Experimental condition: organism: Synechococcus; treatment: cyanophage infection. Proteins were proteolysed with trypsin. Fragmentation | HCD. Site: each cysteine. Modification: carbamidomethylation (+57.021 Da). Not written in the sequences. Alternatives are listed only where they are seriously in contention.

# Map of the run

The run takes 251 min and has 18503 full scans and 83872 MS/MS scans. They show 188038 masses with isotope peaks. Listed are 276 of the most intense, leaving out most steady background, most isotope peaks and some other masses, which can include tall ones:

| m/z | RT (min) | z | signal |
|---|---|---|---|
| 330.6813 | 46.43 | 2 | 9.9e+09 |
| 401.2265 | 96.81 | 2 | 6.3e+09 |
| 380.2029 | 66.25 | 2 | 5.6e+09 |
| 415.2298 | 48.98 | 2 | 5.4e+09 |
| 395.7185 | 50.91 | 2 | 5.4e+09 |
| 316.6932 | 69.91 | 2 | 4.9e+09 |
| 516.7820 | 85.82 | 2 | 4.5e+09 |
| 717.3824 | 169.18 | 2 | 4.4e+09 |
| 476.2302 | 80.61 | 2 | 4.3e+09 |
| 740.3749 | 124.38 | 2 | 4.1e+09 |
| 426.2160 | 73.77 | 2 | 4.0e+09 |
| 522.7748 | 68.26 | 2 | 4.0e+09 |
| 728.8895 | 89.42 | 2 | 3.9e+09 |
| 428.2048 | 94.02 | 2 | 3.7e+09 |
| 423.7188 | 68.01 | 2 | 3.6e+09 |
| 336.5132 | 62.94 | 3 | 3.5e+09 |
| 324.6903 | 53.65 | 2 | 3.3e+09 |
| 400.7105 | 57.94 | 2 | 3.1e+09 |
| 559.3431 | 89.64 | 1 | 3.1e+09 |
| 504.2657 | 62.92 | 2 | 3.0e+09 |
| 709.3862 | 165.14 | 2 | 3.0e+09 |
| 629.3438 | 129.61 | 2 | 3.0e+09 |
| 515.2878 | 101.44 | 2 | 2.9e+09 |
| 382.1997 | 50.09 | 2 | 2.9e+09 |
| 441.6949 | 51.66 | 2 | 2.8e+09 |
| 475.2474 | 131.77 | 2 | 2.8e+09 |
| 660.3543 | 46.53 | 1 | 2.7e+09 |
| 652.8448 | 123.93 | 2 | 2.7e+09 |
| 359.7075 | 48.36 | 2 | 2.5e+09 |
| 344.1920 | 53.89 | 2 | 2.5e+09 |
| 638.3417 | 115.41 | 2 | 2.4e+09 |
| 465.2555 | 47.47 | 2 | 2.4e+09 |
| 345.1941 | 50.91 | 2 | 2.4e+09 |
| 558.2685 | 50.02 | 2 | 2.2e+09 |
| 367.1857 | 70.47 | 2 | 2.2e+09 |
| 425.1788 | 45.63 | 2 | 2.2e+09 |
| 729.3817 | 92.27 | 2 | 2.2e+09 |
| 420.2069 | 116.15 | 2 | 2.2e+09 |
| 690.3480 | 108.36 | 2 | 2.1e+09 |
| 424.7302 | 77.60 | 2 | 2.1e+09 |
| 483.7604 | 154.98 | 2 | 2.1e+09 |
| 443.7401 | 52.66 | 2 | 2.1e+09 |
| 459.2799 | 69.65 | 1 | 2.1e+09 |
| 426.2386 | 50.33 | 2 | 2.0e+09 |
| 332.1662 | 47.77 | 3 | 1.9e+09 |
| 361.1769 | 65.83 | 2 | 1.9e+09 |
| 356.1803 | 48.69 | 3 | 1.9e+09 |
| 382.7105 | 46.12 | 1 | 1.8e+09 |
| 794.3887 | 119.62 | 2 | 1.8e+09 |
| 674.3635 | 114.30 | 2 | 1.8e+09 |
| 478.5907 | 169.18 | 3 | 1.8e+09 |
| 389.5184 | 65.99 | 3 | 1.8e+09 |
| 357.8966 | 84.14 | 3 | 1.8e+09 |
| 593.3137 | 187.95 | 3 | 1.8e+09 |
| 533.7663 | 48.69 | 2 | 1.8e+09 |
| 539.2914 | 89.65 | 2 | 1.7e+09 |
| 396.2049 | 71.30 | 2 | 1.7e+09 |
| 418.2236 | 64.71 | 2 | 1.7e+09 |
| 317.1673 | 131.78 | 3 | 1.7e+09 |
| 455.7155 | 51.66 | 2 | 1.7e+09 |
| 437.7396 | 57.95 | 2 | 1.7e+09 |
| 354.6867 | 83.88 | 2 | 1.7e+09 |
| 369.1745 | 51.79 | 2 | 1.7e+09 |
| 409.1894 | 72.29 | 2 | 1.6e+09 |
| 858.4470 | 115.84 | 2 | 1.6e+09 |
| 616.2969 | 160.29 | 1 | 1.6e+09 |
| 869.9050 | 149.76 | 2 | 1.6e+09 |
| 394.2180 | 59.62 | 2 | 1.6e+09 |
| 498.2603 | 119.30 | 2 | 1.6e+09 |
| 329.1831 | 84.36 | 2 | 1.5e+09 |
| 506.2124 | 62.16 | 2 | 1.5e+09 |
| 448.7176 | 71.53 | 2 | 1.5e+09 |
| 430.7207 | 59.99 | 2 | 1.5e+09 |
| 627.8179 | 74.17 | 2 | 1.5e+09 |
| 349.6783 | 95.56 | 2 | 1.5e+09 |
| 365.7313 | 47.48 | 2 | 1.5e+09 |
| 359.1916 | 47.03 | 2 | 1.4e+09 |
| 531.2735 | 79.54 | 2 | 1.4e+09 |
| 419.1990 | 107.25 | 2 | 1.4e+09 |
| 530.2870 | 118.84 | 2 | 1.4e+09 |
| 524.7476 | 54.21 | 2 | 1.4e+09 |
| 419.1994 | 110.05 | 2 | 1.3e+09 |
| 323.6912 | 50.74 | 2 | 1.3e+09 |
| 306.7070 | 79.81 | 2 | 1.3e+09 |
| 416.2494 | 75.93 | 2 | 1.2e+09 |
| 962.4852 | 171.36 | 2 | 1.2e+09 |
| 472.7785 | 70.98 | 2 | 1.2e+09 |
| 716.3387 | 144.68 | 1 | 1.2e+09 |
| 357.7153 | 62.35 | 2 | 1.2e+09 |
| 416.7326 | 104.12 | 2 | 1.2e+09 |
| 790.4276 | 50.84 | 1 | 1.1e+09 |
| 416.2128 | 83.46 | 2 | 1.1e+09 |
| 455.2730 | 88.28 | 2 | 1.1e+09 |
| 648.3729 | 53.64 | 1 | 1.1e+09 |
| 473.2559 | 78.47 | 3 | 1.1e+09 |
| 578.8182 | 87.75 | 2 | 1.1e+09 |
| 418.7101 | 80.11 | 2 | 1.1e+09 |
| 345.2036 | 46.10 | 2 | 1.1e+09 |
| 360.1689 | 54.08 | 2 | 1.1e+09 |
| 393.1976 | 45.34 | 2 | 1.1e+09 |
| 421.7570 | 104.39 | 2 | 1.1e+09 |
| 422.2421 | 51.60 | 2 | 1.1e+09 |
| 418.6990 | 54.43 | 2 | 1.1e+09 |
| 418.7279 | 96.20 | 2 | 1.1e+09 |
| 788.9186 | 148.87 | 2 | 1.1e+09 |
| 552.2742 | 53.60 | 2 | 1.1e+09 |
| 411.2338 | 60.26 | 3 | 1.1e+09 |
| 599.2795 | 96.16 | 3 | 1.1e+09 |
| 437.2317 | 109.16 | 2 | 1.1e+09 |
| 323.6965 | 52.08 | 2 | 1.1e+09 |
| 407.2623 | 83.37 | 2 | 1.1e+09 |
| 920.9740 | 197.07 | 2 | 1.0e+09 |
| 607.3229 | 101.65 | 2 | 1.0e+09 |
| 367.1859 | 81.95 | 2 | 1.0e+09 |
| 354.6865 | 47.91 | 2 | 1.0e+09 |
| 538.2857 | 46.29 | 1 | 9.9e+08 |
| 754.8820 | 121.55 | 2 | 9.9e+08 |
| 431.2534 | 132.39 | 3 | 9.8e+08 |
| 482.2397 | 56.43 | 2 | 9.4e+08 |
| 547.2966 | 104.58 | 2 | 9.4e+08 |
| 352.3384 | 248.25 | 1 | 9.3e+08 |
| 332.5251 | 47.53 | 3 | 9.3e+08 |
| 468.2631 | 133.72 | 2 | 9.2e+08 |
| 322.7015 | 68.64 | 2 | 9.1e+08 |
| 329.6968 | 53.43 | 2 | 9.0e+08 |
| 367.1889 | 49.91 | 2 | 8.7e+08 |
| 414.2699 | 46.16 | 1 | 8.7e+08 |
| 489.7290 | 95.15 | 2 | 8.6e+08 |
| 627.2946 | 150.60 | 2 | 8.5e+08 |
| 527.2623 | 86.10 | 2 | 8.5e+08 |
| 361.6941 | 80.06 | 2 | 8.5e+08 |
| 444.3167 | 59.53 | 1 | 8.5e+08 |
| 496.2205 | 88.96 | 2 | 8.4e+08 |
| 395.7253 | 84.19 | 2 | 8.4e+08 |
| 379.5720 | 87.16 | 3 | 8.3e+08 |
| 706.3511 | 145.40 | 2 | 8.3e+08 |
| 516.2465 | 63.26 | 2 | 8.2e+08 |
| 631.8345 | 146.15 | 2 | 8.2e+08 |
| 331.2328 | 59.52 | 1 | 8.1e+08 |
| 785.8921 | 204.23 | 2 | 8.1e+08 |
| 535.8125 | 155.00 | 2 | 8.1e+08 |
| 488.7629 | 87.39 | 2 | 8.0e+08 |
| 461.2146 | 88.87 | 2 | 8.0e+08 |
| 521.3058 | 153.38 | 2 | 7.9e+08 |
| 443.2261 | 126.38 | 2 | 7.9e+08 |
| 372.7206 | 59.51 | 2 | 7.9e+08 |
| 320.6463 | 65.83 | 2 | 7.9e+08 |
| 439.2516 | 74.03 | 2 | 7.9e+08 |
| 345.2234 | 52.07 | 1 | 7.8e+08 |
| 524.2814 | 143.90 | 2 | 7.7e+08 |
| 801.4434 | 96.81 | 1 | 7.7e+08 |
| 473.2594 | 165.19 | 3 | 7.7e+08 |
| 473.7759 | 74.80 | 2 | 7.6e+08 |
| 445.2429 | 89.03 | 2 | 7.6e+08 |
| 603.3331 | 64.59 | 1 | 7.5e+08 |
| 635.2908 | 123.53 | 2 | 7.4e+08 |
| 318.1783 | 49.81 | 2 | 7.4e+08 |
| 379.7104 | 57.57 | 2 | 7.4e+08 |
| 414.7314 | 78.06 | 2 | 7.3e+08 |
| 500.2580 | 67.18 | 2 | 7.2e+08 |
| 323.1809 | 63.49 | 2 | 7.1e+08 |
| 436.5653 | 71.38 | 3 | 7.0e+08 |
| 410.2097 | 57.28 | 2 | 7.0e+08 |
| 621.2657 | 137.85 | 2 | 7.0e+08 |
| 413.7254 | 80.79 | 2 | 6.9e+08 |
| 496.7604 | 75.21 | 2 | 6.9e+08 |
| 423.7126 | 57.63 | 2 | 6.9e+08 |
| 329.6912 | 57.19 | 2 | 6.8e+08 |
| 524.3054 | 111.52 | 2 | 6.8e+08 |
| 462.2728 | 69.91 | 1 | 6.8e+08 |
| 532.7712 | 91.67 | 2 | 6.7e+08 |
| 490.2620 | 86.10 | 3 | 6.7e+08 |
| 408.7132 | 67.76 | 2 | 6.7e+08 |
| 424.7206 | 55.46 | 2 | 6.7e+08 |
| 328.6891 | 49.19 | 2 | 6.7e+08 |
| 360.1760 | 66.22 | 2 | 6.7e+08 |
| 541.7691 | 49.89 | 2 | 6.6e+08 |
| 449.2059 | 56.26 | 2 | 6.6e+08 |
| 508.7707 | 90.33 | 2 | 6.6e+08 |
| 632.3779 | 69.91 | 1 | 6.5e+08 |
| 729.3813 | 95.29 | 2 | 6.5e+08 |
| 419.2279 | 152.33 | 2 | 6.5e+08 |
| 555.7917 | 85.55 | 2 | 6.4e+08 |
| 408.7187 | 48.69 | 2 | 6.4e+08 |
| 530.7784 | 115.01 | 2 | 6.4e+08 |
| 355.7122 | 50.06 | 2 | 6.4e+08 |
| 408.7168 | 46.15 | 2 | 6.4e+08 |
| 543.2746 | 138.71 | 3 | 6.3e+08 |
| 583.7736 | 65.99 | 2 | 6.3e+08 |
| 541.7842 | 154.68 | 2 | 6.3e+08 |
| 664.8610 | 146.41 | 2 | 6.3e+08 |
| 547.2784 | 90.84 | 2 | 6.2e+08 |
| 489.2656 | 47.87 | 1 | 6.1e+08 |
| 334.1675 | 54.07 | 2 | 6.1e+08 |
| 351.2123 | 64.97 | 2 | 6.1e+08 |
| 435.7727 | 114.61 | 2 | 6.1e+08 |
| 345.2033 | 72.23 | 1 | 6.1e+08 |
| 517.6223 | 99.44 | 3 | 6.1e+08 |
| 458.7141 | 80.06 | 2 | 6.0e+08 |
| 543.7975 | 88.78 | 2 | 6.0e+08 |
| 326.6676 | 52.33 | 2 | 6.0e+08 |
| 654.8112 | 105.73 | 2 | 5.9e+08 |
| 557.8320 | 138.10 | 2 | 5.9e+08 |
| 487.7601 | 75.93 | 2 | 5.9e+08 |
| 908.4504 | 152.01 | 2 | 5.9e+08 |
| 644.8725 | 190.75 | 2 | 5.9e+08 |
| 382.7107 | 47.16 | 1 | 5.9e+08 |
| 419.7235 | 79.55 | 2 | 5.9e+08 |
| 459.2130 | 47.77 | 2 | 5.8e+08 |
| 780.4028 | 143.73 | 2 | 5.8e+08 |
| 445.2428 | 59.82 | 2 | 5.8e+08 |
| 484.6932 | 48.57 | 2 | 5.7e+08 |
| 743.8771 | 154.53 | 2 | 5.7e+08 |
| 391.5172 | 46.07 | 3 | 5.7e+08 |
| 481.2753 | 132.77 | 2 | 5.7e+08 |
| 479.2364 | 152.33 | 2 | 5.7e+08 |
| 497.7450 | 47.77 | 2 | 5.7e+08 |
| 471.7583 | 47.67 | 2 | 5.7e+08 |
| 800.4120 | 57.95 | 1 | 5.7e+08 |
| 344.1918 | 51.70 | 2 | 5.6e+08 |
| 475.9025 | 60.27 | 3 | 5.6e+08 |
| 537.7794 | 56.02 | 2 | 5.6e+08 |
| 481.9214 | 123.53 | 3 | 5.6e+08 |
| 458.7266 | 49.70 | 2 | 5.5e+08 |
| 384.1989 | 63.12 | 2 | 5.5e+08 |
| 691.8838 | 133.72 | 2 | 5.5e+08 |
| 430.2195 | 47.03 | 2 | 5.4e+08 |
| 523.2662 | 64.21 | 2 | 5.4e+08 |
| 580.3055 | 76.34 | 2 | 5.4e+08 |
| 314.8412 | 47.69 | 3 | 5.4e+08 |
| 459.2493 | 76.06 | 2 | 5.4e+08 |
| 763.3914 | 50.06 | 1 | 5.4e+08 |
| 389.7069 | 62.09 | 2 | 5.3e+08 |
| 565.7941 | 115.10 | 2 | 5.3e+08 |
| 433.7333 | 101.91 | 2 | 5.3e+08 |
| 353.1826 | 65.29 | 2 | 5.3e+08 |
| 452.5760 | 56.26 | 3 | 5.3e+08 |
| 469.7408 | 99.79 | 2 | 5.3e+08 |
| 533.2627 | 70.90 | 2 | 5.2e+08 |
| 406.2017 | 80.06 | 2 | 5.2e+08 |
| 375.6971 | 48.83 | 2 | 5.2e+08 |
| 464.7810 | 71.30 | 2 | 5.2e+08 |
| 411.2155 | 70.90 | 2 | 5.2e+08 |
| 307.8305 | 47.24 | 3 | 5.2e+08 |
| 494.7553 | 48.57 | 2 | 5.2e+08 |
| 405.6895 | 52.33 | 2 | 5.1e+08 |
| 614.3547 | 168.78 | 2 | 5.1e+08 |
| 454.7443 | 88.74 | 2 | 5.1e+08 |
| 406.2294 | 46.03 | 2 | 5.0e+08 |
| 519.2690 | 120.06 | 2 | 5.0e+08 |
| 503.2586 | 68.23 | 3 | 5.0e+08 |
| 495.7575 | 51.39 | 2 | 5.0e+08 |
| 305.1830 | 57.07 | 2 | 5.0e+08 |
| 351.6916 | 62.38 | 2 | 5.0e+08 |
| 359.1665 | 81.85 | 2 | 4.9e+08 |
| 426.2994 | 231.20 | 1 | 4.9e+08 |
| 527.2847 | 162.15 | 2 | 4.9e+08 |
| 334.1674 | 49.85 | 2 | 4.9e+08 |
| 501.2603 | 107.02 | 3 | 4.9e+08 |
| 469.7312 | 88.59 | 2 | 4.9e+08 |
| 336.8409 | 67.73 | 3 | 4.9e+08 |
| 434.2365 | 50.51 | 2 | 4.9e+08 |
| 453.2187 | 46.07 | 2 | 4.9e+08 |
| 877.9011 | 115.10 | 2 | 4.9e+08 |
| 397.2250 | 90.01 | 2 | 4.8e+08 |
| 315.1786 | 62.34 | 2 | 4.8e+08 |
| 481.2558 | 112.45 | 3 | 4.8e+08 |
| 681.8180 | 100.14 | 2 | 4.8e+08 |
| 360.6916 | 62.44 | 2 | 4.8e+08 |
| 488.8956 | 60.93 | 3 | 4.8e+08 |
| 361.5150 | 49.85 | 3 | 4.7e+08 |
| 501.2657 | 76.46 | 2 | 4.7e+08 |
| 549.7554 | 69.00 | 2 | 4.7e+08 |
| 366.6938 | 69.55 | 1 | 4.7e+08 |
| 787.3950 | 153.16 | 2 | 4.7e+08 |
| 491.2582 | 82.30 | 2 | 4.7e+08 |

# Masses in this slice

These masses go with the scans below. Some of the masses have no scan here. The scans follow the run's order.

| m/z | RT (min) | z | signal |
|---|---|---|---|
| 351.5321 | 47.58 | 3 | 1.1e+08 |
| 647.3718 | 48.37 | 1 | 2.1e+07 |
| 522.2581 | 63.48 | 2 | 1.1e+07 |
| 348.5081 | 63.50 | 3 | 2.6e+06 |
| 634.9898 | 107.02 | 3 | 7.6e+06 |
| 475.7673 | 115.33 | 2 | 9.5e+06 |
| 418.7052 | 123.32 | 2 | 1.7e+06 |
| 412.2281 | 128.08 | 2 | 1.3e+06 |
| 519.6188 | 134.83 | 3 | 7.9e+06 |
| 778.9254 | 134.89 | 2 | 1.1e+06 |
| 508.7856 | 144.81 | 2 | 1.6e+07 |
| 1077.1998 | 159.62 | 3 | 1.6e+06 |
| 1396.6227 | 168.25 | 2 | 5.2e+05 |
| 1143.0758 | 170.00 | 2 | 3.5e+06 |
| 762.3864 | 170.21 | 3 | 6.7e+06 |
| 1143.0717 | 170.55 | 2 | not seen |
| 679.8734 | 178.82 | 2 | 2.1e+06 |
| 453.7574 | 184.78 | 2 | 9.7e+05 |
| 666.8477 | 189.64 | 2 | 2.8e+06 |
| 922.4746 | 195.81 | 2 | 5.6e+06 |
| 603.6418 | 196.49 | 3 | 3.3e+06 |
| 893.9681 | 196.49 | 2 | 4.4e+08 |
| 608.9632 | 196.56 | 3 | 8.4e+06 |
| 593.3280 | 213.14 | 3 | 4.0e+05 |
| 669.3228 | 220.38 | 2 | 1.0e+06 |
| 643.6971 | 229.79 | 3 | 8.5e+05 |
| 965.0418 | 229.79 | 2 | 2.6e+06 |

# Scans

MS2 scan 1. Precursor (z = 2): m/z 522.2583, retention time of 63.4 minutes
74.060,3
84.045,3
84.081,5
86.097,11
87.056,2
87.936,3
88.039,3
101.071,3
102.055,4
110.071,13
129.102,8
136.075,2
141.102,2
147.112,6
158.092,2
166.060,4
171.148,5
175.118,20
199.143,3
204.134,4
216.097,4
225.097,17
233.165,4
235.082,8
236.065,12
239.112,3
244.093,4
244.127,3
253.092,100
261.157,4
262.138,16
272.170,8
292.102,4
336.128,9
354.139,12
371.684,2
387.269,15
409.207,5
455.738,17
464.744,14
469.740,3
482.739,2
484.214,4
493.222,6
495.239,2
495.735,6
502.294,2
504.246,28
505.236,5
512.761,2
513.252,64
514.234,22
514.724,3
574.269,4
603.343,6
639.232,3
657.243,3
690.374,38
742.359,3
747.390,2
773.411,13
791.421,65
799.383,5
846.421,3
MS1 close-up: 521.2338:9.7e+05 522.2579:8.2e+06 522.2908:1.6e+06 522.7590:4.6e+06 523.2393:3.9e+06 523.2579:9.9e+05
Sequence: DHTSTDLVR (very high)
Fragment annotation: 74.060 (imm(T)), 86.097 (imm(L/I)), 88.039 (a1), 110.071 (imm(H)), 158.092 (y1-17), 175.118 (y1), 225.097 (a2), 235.082 (b2-18), 239.112 (internal HT), 253.092 (b2), 336.128 (b3-18), 354.139 (b3), 387.269 (y3), 455.738 (y8-18(2+)), 464.744 (y8(2+)), 502.294 (y4), 513.252 (parent-18(2+)), 603.343 (y5), 639.232 (b6-18), 657.243 (b6), 690.374 (y6), 773.411 (y7-18), 791.421 (y7)

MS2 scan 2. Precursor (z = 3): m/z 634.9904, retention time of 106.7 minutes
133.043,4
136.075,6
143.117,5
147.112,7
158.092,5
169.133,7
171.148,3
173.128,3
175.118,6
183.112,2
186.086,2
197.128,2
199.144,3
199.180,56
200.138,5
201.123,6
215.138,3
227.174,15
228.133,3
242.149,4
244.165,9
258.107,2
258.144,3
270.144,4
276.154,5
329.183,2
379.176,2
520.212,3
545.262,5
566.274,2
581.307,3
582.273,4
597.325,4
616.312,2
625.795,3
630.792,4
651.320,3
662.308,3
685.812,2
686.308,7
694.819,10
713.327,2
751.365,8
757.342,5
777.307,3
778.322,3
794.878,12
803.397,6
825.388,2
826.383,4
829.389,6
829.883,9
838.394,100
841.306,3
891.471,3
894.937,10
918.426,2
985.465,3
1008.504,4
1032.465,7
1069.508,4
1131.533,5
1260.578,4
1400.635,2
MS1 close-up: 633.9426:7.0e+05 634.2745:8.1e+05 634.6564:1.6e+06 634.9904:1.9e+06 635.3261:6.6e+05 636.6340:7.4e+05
Sequence: unassigned

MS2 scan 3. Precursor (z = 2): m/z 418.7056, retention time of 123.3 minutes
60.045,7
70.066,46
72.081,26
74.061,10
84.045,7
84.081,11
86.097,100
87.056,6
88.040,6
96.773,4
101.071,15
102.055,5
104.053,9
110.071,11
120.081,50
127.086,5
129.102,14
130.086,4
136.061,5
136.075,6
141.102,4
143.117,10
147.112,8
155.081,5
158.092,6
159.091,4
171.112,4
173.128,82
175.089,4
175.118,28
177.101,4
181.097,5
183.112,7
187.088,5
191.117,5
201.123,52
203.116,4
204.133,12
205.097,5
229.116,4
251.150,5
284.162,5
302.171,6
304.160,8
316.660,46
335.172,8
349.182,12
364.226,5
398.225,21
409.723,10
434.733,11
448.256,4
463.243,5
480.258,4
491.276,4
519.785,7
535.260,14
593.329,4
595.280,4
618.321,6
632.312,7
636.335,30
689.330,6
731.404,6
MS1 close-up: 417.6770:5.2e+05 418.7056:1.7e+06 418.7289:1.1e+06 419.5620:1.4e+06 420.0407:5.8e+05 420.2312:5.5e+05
Sequence: FGPWSSR (very high)
Fragment annotation: 60.045 (imm(S)), 70.066 (imm(P)), 120.081 (imm(F)), 158.092 (y1-17), 159.091 (imm(W)), 175.118 (y1), 177.101 (a2), 187.088 (b2-18), 205.097 (b2), 316.660 (y5(2+)), 349.182 (y3), 535.260 (y4), 632.312 (y5), 689.330 (y6)

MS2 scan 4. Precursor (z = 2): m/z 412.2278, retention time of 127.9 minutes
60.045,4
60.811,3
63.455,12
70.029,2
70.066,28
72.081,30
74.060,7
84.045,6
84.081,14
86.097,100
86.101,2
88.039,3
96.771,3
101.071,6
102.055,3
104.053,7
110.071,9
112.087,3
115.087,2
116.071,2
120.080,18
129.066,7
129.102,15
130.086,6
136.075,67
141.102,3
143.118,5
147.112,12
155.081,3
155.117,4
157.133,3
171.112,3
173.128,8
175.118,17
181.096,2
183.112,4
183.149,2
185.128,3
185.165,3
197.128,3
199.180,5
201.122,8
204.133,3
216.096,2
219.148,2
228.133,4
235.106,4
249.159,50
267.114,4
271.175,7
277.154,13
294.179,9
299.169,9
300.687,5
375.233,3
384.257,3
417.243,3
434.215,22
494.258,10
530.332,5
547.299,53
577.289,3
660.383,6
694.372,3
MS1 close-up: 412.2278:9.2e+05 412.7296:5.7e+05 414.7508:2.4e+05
Sequence: YLLGMAR (high)
Fragment annotation: 86.097 (imm(L/I)), 104.053 (imm(M)), 112.087 (imm(R-17)), 136.075 (imm(Y)), 143.118 (internal LG-28), 171.112 (internal LG), 175.118 (y1), 249.159 (a2), 277.154 (b2), 434.215 (y4), 547.299 (y5), 660.383 (y6)

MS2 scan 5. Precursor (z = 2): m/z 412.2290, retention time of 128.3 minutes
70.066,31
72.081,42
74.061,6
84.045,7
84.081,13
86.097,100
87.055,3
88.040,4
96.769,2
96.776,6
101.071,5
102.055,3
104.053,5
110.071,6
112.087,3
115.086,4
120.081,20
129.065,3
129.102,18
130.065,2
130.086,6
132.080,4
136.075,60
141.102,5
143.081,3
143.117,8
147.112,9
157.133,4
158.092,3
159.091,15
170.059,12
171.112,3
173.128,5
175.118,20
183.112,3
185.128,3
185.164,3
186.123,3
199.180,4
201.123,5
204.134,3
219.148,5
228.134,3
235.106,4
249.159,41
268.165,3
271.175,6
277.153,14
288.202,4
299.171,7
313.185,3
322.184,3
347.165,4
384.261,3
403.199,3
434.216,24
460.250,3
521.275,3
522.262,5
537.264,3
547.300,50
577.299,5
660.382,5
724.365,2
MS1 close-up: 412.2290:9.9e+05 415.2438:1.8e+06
Same precursor as scan 4 and at about the same time. The peaks in common include scan 4's b2, y1, y4, y5 and y6.
Sequence: YLLGMAR (high)
Fragment annotation: 86.097 (imm(L/I)), 104.053 (imm(M)), 112.087 (imm(R-17)), 136.075 (imm(Y)), 143.117 (internal LG-28), 158.092 (y1-17), 171.112 (internal LG), 175.118 (y1), 249.159 (a2), 277.153 (b2), 322.184 (y6-17(2+)), 434.216 (y4), 547.300 (y5), 660.382 (y6)

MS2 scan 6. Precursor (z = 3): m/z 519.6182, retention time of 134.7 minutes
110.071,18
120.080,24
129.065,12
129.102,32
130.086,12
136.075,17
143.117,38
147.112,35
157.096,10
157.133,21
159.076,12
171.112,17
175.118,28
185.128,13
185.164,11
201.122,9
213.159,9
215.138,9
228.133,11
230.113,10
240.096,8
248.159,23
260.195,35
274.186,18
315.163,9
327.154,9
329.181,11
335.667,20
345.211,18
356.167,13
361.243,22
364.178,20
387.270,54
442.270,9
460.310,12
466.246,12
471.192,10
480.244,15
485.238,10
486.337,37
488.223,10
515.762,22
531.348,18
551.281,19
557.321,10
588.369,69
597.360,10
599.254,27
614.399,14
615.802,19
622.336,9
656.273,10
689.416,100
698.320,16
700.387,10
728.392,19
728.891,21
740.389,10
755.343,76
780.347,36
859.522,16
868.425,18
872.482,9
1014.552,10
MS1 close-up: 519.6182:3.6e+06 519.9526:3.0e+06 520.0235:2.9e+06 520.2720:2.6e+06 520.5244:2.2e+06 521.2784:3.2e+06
Sequence: AFHDQVGITGAVLTK (very high)
Fragment annotation: 110.071 (imm(H)), 120.080 (imm(F)), 129.065 (internal GA), 129.102 (y1-18), 130.086 (y1-17), 143.117 (internal GI-28), 147.112 (y1), 157.096 (internal VG), 159.076 (internal TG), 171.112 (internal GI), 185.164 (internal VL-28), 213.159 (internal VL), 215.138 (internal IT), 228.133 (internal QV), 230.113 (internal TGA), 248.159 (y2), 329.181 (internal GITG), 345.211 (y7(2+)), 356.167 (b3), 361.243 (y3), 460.310 (y4), 471.192 (b4), 485.238 (b9(2+)), 531.348 (y5), 588.369 (y6), 599.254 (b5), 689.416 (y7), 698.320 (b6), 755.343 (b7), 859.522 (y9), 868.425 (b8)

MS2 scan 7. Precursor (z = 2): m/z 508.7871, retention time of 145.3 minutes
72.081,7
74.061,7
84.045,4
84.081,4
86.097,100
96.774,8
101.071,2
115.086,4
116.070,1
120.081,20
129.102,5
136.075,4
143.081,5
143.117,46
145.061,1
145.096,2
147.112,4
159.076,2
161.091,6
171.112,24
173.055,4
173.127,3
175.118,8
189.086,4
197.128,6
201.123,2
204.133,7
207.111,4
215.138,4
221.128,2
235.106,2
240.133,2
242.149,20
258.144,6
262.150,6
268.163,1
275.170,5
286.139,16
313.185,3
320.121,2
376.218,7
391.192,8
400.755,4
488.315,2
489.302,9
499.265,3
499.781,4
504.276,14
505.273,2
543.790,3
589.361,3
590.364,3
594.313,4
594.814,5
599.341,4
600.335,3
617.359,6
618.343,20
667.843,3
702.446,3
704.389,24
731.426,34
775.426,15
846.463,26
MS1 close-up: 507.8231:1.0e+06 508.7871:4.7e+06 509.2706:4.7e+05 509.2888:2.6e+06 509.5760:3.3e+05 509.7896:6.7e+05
Sequence: DGILEITAGK (high)
Fragment annotation: 74.061 (imm(T)), 84.045 (imm(E-18)), 84.081 (imm(K-17)), 86.097 (imm(L/I)), 129.102 (y1-18), 145.061 (a2), 147.112 (y1), 173.055 (b2), 204.133 (y2), 258.144 (a3), 275.170 (y3), 286.139 (b3), 376.218 (y4), 489.302 (y5), 499.781 (parent-18(2+)), 600.335 (y6-18), 618.343 (y6), 731.426 (y7)

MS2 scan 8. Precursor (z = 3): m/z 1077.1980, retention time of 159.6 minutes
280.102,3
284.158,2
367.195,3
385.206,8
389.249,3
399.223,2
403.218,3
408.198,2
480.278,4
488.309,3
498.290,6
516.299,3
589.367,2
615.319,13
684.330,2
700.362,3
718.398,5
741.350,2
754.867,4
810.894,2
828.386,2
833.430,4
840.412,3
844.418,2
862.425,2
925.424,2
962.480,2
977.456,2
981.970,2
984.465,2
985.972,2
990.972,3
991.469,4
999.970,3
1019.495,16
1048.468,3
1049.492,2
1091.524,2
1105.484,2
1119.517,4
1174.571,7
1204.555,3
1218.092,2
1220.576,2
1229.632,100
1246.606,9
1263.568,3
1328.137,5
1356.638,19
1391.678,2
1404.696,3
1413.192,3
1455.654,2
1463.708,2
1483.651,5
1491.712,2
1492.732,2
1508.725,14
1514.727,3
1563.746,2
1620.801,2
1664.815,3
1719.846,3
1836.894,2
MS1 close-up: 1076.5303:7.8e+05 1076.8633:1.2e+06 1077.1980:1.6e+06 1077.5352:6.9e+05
Sequence: VTTTIGYGSPNKGDTAGDHGAPLGEDETVLTR (moderate)
Fragment annotation: 284.158 (b3-18), 385.206 (b4-18), 389.249 (y3), 403.218 (b4), 488.309 (a5), 498.290 (b5-18), 516.299 (b5), 589.367 (y5), 615.319 (y11(2+)), 718.398 (y6), 810.894 (b17(2+)), 833.430 (y7), 862.425 (b9-18), 962.480 (y8), 977.456 (y19(2+)), 1019.495 (y9), 1049.492 (b22(2+)), 1091.524 (b11), 1229.632 (y11), 1391.678 (b14), 1492.732 (b15), 1563.746 (b16), 1620.801 (b17), 1719.846 (y17-18)

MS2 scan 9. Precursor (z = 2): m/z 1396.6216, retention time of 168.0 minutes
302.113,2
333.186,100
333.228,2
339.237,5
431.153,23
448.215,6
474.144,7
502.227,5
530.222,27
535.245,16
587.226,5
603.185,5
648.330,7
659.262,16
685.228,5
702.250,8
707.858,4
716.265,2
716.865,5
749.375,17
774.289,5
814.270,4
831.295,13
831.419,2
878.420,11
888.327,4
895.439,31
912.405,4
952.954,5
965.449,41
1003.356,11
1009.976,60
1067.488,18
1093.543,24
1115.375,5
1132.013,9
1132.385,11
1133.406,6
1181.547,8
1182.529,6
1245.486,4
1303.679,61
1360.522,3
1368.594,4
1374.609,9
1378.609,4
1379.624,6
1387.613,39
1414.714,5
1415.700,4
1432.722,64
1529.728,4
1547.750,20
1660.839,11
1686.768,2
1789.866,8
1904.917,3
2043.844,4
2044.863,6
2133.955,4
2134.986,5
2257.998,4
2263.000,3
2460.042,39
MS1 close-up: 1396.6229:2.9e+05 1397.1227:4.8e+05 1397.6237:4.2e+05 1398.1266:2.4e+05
Sequence: FN(-nh3)GEVEDNDELDEPIKSETLSDGTR (moderate)
Fragment annotation: 302.113 (b3), 333.186 (y3), 339.237 (internal PIK), 431.153 (b4), 448.215 (y4), 474.144 (internal EDND), 502.227 (a5), 530.222 (b5), 535.245 (y5), 648.330 (y6), 659.262 (b6), 707.858 (y13-18(2+)), 716.865 (y13(2+)), 749.375 (y7), 774.289 (b7), 878.420 (y8), 888.327 (b8), 895.439 (y16(2+)), 952.954 (y17(2+)), 965.449 (y9), 1003.356 (b9), 1009.976 (y18(2+)), 1067.488 (y19(2+)), 1093.543 (y10), 1115.375 (b10-17), 1132.013 (y20(2+)), 1181.547 (y21(2+)), 1245.486 (b11), 1303.679 (y12), 1360.522 (b12), 1387.613 (parent-18(2+)), 1414.714 (y13-18), 1415.700 (y13-17), 1432.722 (y13), 1529.728 (y14-18), 1547.750 (y14), 1660.839 (y15), 1789.866 (y16), 1904.917 (y17), 2043.844 (b18), 2044.863 (b18+i), 2133.955 (y19), 2257.998 (b20), 2263.000 (y20), 2460.042 (b22)

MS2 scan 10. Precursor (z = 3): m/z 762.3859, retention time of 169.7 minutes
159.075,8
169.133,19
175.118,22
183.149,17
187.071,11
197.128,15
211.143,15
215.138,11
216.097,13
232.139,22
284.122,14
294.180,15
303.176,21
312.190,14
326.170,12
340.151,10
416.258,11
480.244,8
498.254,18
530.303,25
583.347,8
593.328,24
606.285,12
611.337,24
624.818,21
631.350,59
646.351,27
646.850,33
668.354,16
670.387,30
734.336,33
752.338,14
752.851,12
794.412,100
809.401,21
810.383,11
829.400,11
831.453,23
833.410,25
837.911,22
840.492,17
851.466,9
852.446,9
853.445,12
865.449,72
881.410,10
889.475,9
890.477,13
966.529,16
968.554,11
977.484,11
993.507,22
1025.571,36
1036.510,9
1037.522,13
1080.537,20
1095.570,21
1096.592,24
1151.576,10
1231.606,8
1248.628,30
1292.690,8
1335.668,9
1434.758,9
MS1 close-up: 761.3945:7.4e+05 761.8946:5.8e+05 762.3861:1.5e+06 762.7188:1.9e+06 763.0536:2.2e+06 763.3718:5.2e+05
Sequence: GEPLTLGPANSPASQAYTNIAGR (very high)
Fragment annotation: 159.075 (a2), 175.118 (y1), 183.149 (internal PL-28), 187.071 (b2), 197.128 (internal LT-18), 211.143 (internal PL), 215.138 (internal LT), 216.097 (internal SQ), 232.139 (y2), 284.122 (b3), 294.180 (internal PLT-18), 303.176 (y3), 312.190 (internal PLT), 416.258 (y4), 480.244 (b5-18), 498.254 (b5), 530.303 (y5), 593.328 (b6-18), 611.337 (b6), 624.818 (y12(2+)), 631.350 (y6), 668.354 (b7), 794.412 (y7), 809.401 (y16(2+)), 829.400 (y17-17(2+)), 837.911 (y17(2+)), 865.449 (y8), 993.507 (y9), 1037.522 (b11), 1080.537 (y10), 1151.576 (y11), 1231.606 (y12-17), 1248.628 (y12), 1335.668 (y13)

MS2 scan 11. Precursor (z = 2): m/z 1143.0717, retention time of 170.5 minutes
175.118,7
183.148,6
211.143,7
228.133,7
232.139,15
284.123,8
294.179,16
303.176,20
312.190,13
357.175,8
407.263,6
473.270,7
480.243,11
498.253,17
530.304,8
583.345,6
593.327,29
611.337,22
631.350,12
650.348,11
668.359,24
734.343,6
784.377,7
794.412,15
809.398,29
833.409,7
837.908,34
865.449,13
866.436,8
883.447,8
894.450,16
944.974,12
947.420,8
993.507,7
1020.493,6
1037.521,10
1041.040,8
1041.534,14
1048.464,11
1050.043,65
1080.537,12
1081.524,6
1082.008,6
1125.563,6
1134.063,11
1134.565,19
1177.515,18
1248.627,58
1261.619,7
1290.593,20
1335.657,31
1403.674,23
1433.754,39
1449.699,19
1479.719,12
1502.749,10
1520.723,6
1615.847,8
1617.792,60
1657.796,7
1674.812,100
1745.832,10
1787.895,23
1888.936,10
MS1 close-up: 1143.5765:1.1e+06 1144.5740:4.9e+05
The same neutral mass as scan 10, in a different charge state. Shared peaks include that scan's y7, y8, y9, y10, y12, y13, y16(2+) and y17(2+).
Sequence: GEPLTLGPANSPASQAYTNIAGR (very high)
Fragment annotation: 175.118 (y1), 183.148 (internal PL-28), 211.143 (internal PL), 228.133 (internal NI), 232.139 (y2), 284.123 (b3), 294.179 (internal PLT-18), 303.176 (y3), 312.190 (internal PLT), 480.243 (b5-18), 498.253 (b5), 530.304 (y5), 583.345 (a6), 593.327 (b6-18), 611.337 (b6), 631.350 (y6), 650.348 (b7-18), 668.359 (b7), 794.412 (y7), 809.398 (y16(2+)), 837.908 (y17(2+)), 865.449 (y8), 894.450 (y18(2+)), 944.974 (y19(2+)), 993.507 (y9), 1020.493 (b11-17), 1037.521 (b11), 1041.040 (y21-18(2+)), 1041.534 (y21-17(2+)), 1050.043 (y21(2+)), 1080.537 (y10), 1134.063 (parent-18(2+)), 1134.565 (b12), 1248.627 (y12), 1335.657 (y13), 1403.674 (b15-17), 1449.699 (y14), 1617.792 (y16), 1657.796 (y17-17), 1674.812 (y17), 1787.895 (y18), 1888.936 (y19)

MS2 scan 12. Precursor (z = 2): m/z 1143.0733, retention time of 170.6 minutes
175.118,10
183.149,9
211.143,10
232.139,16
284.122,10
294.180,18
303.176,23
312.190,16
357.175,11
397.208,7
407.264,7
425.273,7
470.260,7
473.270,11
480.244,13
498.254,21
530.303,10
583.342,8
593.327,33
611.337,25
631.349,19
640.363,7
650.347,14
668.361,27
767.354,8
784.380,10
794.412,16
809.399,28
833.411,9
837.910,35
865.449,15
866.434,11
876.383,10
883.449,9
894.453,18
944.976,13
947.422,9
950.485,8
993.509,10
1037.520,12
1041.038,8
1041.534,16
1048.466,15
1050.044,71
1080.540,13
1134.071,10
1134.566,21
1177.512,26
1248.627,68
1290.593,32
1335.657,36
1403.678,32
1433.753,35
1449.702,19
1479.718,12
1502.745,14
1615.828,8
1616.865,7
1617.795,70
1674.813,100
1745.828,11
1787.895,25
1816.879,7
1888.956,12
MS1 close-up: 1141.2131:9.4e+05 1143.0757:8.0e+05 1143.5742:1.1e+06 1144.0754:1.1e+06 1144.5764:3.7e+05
Same precursor as scan 11 and at about the same time. Shared peaks include scan 11's y16(2+), y17, y17(2+), y18, y18(2+), y19, y19(2+) and y21(2+).
Sequence: GEPLTLGPANSPASQAYTNIAGR (very high)
Fragment annotation: 175.118 (y1), 183.149 (internal PL-28), 211.143 (internal PL), 232.139 (y2), 284.122 (b3), 294.180 (internal PLT-18), 303.176 (y3), 312.190 (internal PLT), 397.208 (b4), 425.273 (internal PLTL), 470.260 (a5), 480.244 (b5-18), 498.254 (b5), 530.303 (y5), 583.342 (a6), 593.327 (b6-18), 611.337 (b6), 631.349 (y6), 640.363 (a7), 650.347 (b7-18), 668.361 (b7), 794.412 (y7), 809.399 (y16(2+)), 837.910 (y17(2+)), 865.449 (y8), 894.453 (y18(2+)), 944.976 (y19(2+)), 950.485 (b10), 993.509 (y9), 1037.520 (b11), 1041.038 (y21-18(2+)), 1041.534 (y21-17(2+)), 1050.044 (y21(2+)), 1080.540 (y10), 1134.071 (parent-18(2+)), 1134.566 (b12), 1248.627 (y12), 1335.657 (y13), 1403.678 (b15-17), 1449.702 (y14), 1617.795 (y16), 1674.813 (y17), 1787.895 (y18), 1888.956 (y19)

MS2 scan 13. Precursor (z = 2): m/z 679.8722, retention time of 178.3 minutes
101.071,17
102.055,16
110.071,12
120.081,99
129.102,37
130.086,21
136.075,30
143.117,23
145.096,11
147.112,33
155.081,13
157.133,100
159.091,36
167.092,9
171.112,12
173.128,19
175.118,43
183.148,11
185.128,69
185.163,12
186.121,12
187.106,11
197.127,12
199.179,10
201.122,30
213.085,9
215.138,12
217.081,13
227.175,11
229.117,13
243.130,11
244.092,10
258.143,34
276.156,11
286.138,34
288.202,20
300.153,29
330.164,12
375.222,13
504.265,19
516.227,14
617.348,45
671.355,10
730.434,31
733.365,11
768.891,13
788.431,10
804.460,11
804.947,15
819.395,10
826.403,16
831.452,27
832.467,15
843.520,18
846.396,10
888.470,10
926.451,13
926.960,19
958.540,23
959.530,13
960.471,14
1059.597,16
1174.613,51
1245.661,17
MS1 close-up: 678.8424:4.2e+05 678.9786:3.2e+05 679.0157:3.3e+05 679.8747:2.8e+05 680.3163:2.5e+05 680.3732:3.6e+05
Sequence: LADTDLILEVEK (very high)
Fragment annotation: 102.055 (imm(E)), 129.102 (y1-18), 130.086 (y1-17), 147.112 (y1), 157.133 (a2), 185.128 (b2), 199.179 (internal LI-28), 201.122 (internal DL-28), 217.081 (internal DT), 227.175 (internal LI), 229.117 (internal DL), 258.143 (y2-18), 276.156 (y2), 300.153 (b3), 330.164 (internal TDL), 375.222 (y3), 504.265 (y4), 516.227 (b5), 617.348 (y5), 671.355 (parent-17(2+)), 730.434 (y6), 843.520 (y7), 958.540 (y8), 1059.597 (y9), 1174.613 (y10), 1245.661 (y11)

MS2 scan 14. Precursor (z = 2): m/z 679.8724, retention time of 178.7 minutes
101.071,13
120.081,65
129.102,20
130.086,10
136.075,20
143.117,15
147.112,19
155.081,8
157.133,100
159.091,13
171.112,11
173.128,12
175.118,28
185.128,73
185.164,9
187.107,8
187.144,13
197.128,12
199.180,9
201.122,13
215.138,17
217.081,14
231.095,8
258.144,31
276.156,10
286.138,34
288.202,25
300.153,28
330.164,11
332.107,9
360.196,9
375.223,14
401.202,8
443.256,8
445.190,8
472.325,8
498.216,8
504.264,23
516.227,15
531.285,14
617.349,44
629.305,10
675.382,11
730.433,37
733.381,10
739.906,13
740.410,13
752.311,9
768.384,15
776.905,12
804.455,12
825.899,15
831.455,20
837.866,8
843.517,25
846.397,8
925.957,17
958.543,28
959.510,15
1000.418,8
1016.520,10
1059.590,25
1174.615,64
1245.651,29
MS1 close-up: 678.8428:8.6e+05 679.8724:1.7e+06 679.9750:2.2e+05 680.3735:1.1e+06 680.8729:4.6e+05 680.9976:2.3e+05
The same precursor as scan 13 and at about the same time. Shared peaks include scan 13's y4, y5, y6, y7, y8, y9, y10 and y11.
Sequence: LADTDLILEVEK (very high)
Fragment annotation: 129.102 (y1-18), 130.086 (y1-17), 147.112 (y1), 157.133 (a2), 185.128 (b2), 217.081 (internal DT), 258.144 (y2-18), 276.156 (y2), 300.153 (b3), 330.164 (internal TDL), 332.107 (internal DTD), 375.223 (y3), 401.202 (b4), 445.190 (internal DTDL), 498.216 (b5-18), 504.264 (y4), 516.227 (b5), 617.349 (y5), 629.305 (b6), 730.433 (y6), 843.517 (y7), 958.543 (y8), 1059.590 (y9), 1174.615 (y10), 1245.651 (y11)

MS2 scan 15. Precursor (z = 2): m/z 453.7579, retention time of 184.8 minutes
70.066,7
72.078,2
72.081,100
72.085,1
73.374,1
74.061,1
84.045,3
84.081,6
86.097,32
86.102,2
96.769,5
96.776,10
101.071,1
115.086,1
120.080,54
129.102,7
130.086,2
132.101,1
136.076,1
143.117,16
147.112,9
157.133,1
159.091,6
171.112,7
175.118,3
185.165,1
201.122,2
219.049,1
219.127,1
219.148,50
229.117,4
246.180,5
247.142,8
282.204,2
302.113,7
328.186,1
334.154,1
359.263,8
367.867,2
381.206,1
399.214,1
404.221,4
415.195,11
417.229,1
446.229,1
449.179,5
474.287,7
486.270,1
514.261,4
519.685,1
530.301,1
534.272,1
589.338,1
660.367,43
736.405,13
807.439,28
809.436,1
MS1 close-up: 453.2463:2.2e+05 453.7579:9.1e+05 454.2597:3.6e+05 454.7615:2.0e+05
Sequence: VFWDLVK (very high)
Fragment annotation: 72.081 (imm(V)), 84.081 (imm(K-17)), 86.097 (imm(L/I)), 120.080 (imm(F)), 129.102 (y1-18), 130.086 (y1-17), 147.112 (y1), 159.091 (imm(W)), 201.122 (internal DL-28), 219.148 (a2), 229.117 (internal DL), 246.180 (y2), 247.142 (b2), 302.113 (internal WD), 328.186 (internal DLV), 334.154 (internal FW), 359.263 (y3), 404.221 (y6(2+)), 415.195 (internal WDL), 449.179 (internal FWD), 474.287 (y4), 514.261 (internal WDLV), 660.367 (y5), 807.439 (y6)

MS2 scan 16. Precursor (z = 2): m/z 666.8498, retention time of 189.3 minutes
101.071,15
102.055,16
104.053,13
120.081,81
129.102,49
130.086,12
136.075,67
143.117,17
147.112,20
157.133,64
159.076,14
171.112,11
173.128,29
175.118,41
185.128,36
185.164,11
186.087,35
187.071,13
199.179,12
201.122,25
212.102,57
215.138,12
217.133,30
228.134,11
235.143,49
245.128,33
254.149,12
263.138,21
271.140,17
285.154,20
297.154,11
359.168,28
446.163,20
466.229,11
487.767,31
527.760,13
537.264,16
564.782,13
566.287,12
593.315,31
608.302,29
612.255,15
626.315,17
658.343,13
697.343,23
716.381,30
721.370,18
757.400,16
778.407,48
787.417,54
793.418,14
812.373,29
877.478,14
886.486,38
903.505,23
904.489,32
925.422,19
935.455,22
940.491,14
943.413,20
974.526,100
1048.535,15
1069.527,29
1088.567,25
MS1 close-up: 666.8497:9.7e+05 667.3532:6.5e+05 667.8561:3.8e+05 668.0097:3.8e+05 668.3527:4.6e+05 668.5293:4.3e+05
Sequence: FPNPVGLAAGFDK (very high)
Fragment annotation: 120.081 (imm(F)), 129.102 (y1-18), 130.086 (y1-17), 147.112 (y1), 217.133 (a2), 245.128 (b2), 254.149 (internal PVG), 359.168 (b3), 466.229 (y4), 487.767 (y10(2+)), 537.264 (y5), 593.315 (y12(2+)), 608.302 (y6), 778.407 (y8), 877.478 (y9), 974.526 (y10), 1088.567 (y11)

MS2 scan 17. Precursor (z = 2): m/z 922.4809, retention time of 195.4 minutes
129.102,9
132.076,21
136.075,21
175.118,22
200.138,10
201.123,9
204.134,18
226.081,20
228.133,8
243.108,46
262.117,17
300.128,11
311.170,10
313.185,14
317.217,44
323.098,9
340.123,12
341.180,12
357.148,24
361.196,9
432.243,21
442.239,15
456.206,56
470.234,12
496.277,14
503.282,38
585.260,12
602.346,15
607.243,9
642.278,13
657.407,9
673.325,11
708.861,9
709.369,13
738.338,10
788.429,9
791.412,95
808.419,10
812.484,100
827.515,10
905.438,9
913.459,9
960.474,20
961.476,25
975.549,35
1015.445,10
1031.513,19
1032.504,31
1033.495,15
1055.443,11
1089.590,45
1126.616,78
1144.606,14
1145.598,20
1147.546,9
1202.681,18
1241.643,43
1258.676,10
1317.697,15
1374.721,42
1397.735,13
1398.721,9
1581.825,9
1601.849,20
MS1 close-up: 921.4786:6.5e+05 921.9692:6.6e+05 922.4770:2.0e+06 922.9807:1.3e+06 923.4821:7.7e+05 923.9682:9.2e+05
Sequence: not identified

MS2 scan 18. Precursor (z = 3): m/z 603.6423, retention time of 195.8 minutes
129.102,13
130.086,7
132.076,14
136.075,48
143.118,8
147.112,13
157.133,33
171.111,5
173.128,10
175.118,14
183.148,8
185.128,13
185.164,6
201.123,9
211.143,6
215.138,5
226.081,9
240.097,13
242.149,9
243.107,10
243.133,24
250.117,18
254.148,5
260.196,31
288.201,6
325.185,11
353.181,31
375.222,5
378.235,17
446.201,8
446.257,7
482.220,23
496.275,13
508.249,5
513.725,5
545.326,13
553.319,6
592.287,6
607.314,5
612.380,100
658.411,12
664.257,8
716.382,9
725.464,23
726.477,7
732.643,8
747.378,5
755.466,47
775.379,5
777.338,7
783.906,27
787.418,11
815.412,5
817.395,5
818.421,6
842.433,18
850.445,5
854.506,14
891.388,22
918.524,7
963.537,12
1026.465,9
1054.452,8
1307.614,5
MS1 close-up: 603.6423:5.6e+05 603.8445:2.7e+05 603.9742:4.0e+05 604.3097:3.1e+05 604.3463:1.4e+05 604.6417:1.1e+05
Sequence: NQGGLGDINYPLVADLK + a sodium ion in place of a proton (+21.982 Da) (site open) (high)
Fragment annotation: 129.102 (y1-18), 130.086 (y1-17), 136.075 (imm(Y)), 147.112 (y1), 226.081 (b2-17), 243.107 (b2), 260.196 (y2), 375.222 (y3), 378.235 (y7(2+)), 446.257 (y4), 496.275 (internal PLVAD), 545.326 (y5), 658.411 (y6), 664.257 (b7), 755.466 (y7), 783.906 (y15(2+)), 891.388 (b9), 918.524 (y8), 1054.452 (b10)

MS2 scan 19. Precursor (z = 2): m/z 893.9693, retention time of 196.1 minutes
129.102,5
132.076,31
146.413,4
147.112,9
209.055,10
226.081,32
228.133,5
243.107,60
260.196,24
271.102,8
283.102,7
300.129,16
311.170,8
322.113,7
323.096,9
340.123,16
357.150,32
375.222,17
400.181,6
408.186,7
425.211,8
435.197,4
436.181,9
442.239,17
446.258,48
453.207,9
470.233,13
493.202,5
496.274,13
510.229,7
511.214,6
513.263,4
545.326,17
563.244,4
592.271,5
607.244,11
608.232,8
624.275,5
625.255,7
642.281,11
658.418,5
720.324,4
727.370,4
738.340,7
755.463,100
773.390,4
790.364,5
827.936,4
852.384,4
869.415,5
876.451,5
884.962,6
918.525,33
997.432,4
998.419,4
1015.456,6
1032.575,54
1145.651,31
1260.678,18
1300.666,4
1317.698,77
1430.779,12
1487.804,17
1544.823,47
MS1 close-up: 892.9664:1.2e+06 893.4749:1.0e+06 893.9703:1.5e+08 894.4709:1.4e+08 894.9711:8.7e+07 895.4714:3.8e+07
Compared with scan 18, this peptide measures about 21.98 Da lighter. Shared peaks include that scan's b2, y1, y2, y3, y4, y5, y7 and y8. Moved by the same mass: that scan's b7 to 642.281, b9 to 869.415.
Sequence: NQGGLGDINYPLVADLK (very high)
Fragment annotation: 129.102 (y1-18), 147.112 (y1), 226.081 (b2-17), 228.133 (internal IN), 243.107 (b2), 260.196 (y2), 283.102 (b3-17), 300.129 (b3), 340.123 (b4-17), 357.150 (b4), 375.222 (y3), 400.181 (internal GDIN), 442.239 (a5), 446.258 (y4), 453.207 (b5-17), 470.233 (b5), 496.274 (internal PLVAD), 510.229 (b6-17), 545.326 (y5), 624.275 (b7-18), 625.255 (b7-17), 642.281 (b7), 738.340 (b8-17), 755.463 (y7), 827.936 (y16-18(2+)), 852.384 (b9-17), 869.415 (b9), 884.962 (parent-18(2+)), 918.525 (y8), 1032.575 (y9), 1145.651 (y10), 1260.678 (y11), 1300.666 (y12-17), 1317.698 (y12), 1430.779 (y13), 1487.804 (y14), 1544.823 (y15)

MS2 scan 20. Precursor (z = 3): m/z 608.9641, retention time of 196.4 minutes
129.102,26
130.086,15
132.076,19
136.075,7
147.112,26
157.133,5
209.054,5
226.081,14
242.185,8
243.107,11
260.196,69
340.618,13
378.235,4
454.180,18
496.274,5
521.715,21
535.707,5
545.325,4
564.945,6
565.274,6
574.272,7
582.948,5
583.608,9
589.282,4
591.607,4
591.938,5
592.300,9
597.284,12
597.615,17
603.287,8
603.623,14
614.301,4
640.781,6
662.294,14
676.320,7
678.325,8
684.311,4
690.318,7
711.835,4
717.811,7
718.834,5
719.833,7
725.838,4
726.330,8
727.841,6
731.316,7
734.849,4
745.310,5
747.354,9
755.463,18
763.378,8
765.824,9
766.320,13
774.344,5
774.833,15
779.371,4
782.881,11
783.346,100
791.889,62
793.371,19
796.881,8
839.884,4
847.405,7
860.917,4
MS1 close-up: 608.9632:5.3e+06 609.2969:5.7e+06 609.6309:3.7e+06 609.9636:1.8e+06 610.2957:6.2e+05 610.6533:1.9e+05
Sequence: NQGGLGDINYPLVADLK, carrying a calcium ion in place of two protons (+37.947 Da) at an undetermined site (low)
Fragment annotation: 129.102 (y1-18), 130.086 (y1-17), 136.075 (imm(Y)), 147.112 (y1), 226.081 (b2-17), 242.185 (y2-18), 243.107 (b2), 260.196 (y2), 378.235 (y7(2+)), 496.274 (internal PLVAD), 545.325 (y5), 603.287 (parent-17(3+)), 603.623 (parent-17(3+)+i), 678.325 (y12(2+)), 755.463 (y7), 763.378 (y14(2+)), 782.881 (y15-18(2+)), 791.889 (y15(2+)), 847.405 (y16-17(2+))

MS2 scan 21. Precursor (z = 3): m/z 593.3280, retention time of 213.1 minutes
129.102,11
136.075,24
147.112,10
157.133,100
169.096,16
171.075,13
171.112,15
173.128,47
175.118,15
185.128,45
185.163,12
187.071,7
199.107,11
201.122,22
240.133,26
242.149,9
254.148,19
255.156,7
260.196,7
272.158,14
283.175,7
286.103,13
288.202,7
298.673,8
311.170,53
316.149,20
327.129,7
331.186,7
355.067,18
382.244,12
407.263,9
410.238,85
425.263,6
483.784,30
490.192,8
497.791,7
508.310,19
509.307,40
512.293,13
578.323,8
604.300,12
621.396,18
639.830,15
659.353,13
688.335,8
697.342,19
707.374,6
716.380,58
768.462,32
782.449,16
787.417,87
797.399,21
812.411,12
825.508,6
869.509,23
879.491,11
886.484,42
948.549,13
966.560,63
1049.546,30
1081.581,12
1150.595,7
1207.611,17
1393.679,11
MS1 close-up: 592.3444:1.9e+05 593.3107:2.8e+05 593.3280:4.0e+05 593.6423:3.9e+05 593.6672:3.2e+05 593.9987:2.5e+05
Sequence: PAAAVVSTDPTFITFLK (very high)
Fragment annotation: 129.102 (y1-18), 147.112 (y1), 169.096 (b2), 240.133 (b3), 242.149 (internal AAV), 260.196 (y2), 283.175 (a4), 311.170 (b4), 382.244 (a5), 407.263 (y3), 410.238 (b5), 483.784 (y8(2+)), 508.310 (y4), 509.307 (b6), 578.323 (b7-18), 621.396 (y5), 707.374 (internal PTFITF), 768.462 (y6), 812.411 (b9), 869.509 (y7), 948.549 (y8-18), 966.560 (y8), 1081.581 (y9)

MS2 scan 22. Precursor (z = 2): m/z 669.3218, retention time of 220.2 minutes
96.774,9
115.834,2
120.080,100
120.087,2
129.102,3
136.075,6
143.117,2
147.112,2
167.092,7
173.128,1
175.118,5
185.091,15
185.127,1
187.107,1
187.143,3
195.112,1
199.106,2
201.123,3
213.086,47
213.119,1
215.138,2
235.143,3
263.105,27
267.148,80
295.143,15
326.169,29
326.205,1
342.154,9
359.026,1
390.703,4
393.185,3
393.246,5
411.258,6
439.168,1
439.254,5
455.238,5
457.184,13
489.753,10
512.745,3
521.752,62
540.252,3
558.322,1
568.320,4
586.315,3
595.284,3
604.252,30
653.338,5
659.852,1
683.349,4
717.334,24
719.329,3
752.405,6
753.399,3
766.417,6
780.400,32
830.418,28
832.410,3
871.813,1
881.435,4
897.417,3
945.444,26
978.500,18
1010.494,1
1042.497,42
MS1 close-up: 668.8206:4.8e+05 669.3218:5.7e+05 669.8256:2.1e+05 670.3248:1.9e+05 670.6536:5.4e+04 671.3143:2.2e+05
Sequence: none found

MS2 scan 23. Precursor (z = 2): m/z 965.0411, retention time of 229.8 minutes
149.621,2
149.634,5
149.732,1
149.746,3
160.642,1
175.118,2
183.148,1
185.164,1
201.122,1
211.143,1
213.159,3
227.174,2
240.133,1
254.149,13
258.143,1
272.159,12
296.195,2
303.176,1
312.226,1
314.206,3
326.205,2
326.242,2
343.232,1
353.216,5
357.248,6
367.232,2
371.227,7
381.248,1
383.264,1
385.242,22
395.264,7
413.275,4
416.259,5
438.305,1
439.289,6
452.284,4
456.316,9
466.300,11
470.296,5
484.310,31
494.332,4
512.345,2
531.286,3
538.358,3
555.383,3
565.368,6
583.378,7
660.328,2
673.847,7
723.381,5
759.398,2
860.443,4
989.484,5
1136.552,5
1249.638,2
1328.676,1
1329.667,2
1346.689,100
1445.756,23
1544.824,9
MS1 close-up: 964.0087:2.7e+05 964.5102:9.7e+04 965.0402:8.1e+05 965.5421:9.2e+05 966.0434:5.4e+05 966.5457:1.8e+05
Sequence: ASLLVVPLFETVEDLQR (very high)
Fragment annotation: 175.118 (y1), 183.148 (internal PL-28), 185.164 (internal LV-28), 201.122 (internal SL), 211.143 (internal PL), 213.159 (internal LV), 227.174 (internal LL), 254.149 (b3-18), 272.159 (b3), 296.195 (internal VVP), 303.176 (y2), 312.226 (internal LVV), 314.206 (internal SLL), 326.242 (internal LLV), 357.248 (a4), 367.232 (b4-18), 385.242 (b4), 413.275 (internal SLLV), 416.259 (y3), 456.316 (a5), 466.300 (b5-18), 484.310 (b5), 531.286 (y4), 555.383 (a6), 565.368 (b6-18), 583.378 (b6), 660.328 (y5), 673.847 (y11(2+)), 723.381 (y12(2+)), 759.398 (y6), 860.443 (y7), 989.484 (y8), 1136.552 (y9), 1249.638 (y10), 1328.676 (y11-18), 1329.667 (y11-17), 1346.689 (y11), 1445.756 (y12), 1544.824 (y13)

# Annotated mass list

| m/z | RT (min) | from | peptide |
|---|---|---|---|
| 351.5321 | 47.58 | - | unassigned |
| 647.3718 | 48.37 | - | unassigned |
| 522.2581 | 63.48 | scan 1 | DHTSTDLVR |
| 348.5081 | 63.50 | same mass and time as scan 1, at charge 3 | DHTSTDLVR |
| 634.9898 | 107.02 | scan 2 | unassigned |
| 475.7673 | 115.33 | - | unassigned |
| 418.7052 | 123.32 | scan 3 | FGPWSSR |
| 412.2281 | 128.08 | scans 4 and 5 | YLLGMAR |
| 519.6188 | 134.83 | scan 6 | AFHDQVGITGAVLTK |
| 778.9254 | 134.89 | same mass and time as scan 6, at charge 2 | AFHDQVGITGAVLTK |
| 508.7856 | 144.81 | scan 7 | DGILEITAGK |
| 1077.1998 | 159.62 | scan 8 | VTTTIGYGSPNKGDTAGDHGAPLGEDETVLTR (uncertain) |
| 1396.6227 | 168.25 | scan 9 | FN(-nh3)GEVEDNDELDEPIKSETLSDGTR (uncertain) |
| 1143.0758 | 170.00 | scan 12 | GEPLTLGPANSPASQAYTNIAGR |
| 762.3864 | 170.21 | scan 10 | GEPLTLGPANSPASQAYTNIAGR |
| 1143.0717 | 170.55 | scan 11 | GEPLTLGPANSPASQAYTNIAGR |
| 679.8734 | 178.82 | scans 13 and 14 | LADTDLILEVEK |
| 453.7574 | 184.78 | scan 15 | VFWDLVK |
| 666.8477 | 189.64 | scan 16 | FPNPVGLAAGFDK |
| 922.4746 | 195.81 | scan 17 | unassigned |
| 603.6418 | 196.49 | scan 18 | NQGGLGDINYPLVADLK with a sodium ion in place of a proton (+21.982 Da); the site is not settled |
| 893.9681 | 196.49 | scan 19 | NQGGLGDINYPLVADLK |
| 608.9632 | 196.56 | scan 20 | NQGGLGDINYPLVADLK with a calcium ion in place of two protons (+37.947 Da) (unlocalised) (only a guess) |
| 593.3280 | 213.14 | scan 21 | PAAAVVSTDPTFITFLK |
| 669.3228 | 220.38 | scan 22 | unassigned |
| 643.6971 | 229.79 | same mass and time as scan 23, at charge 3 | ASLLVVPLFETVEDLQR |
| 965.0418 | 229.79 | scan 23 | ASLLVVPLFETVEDLQR |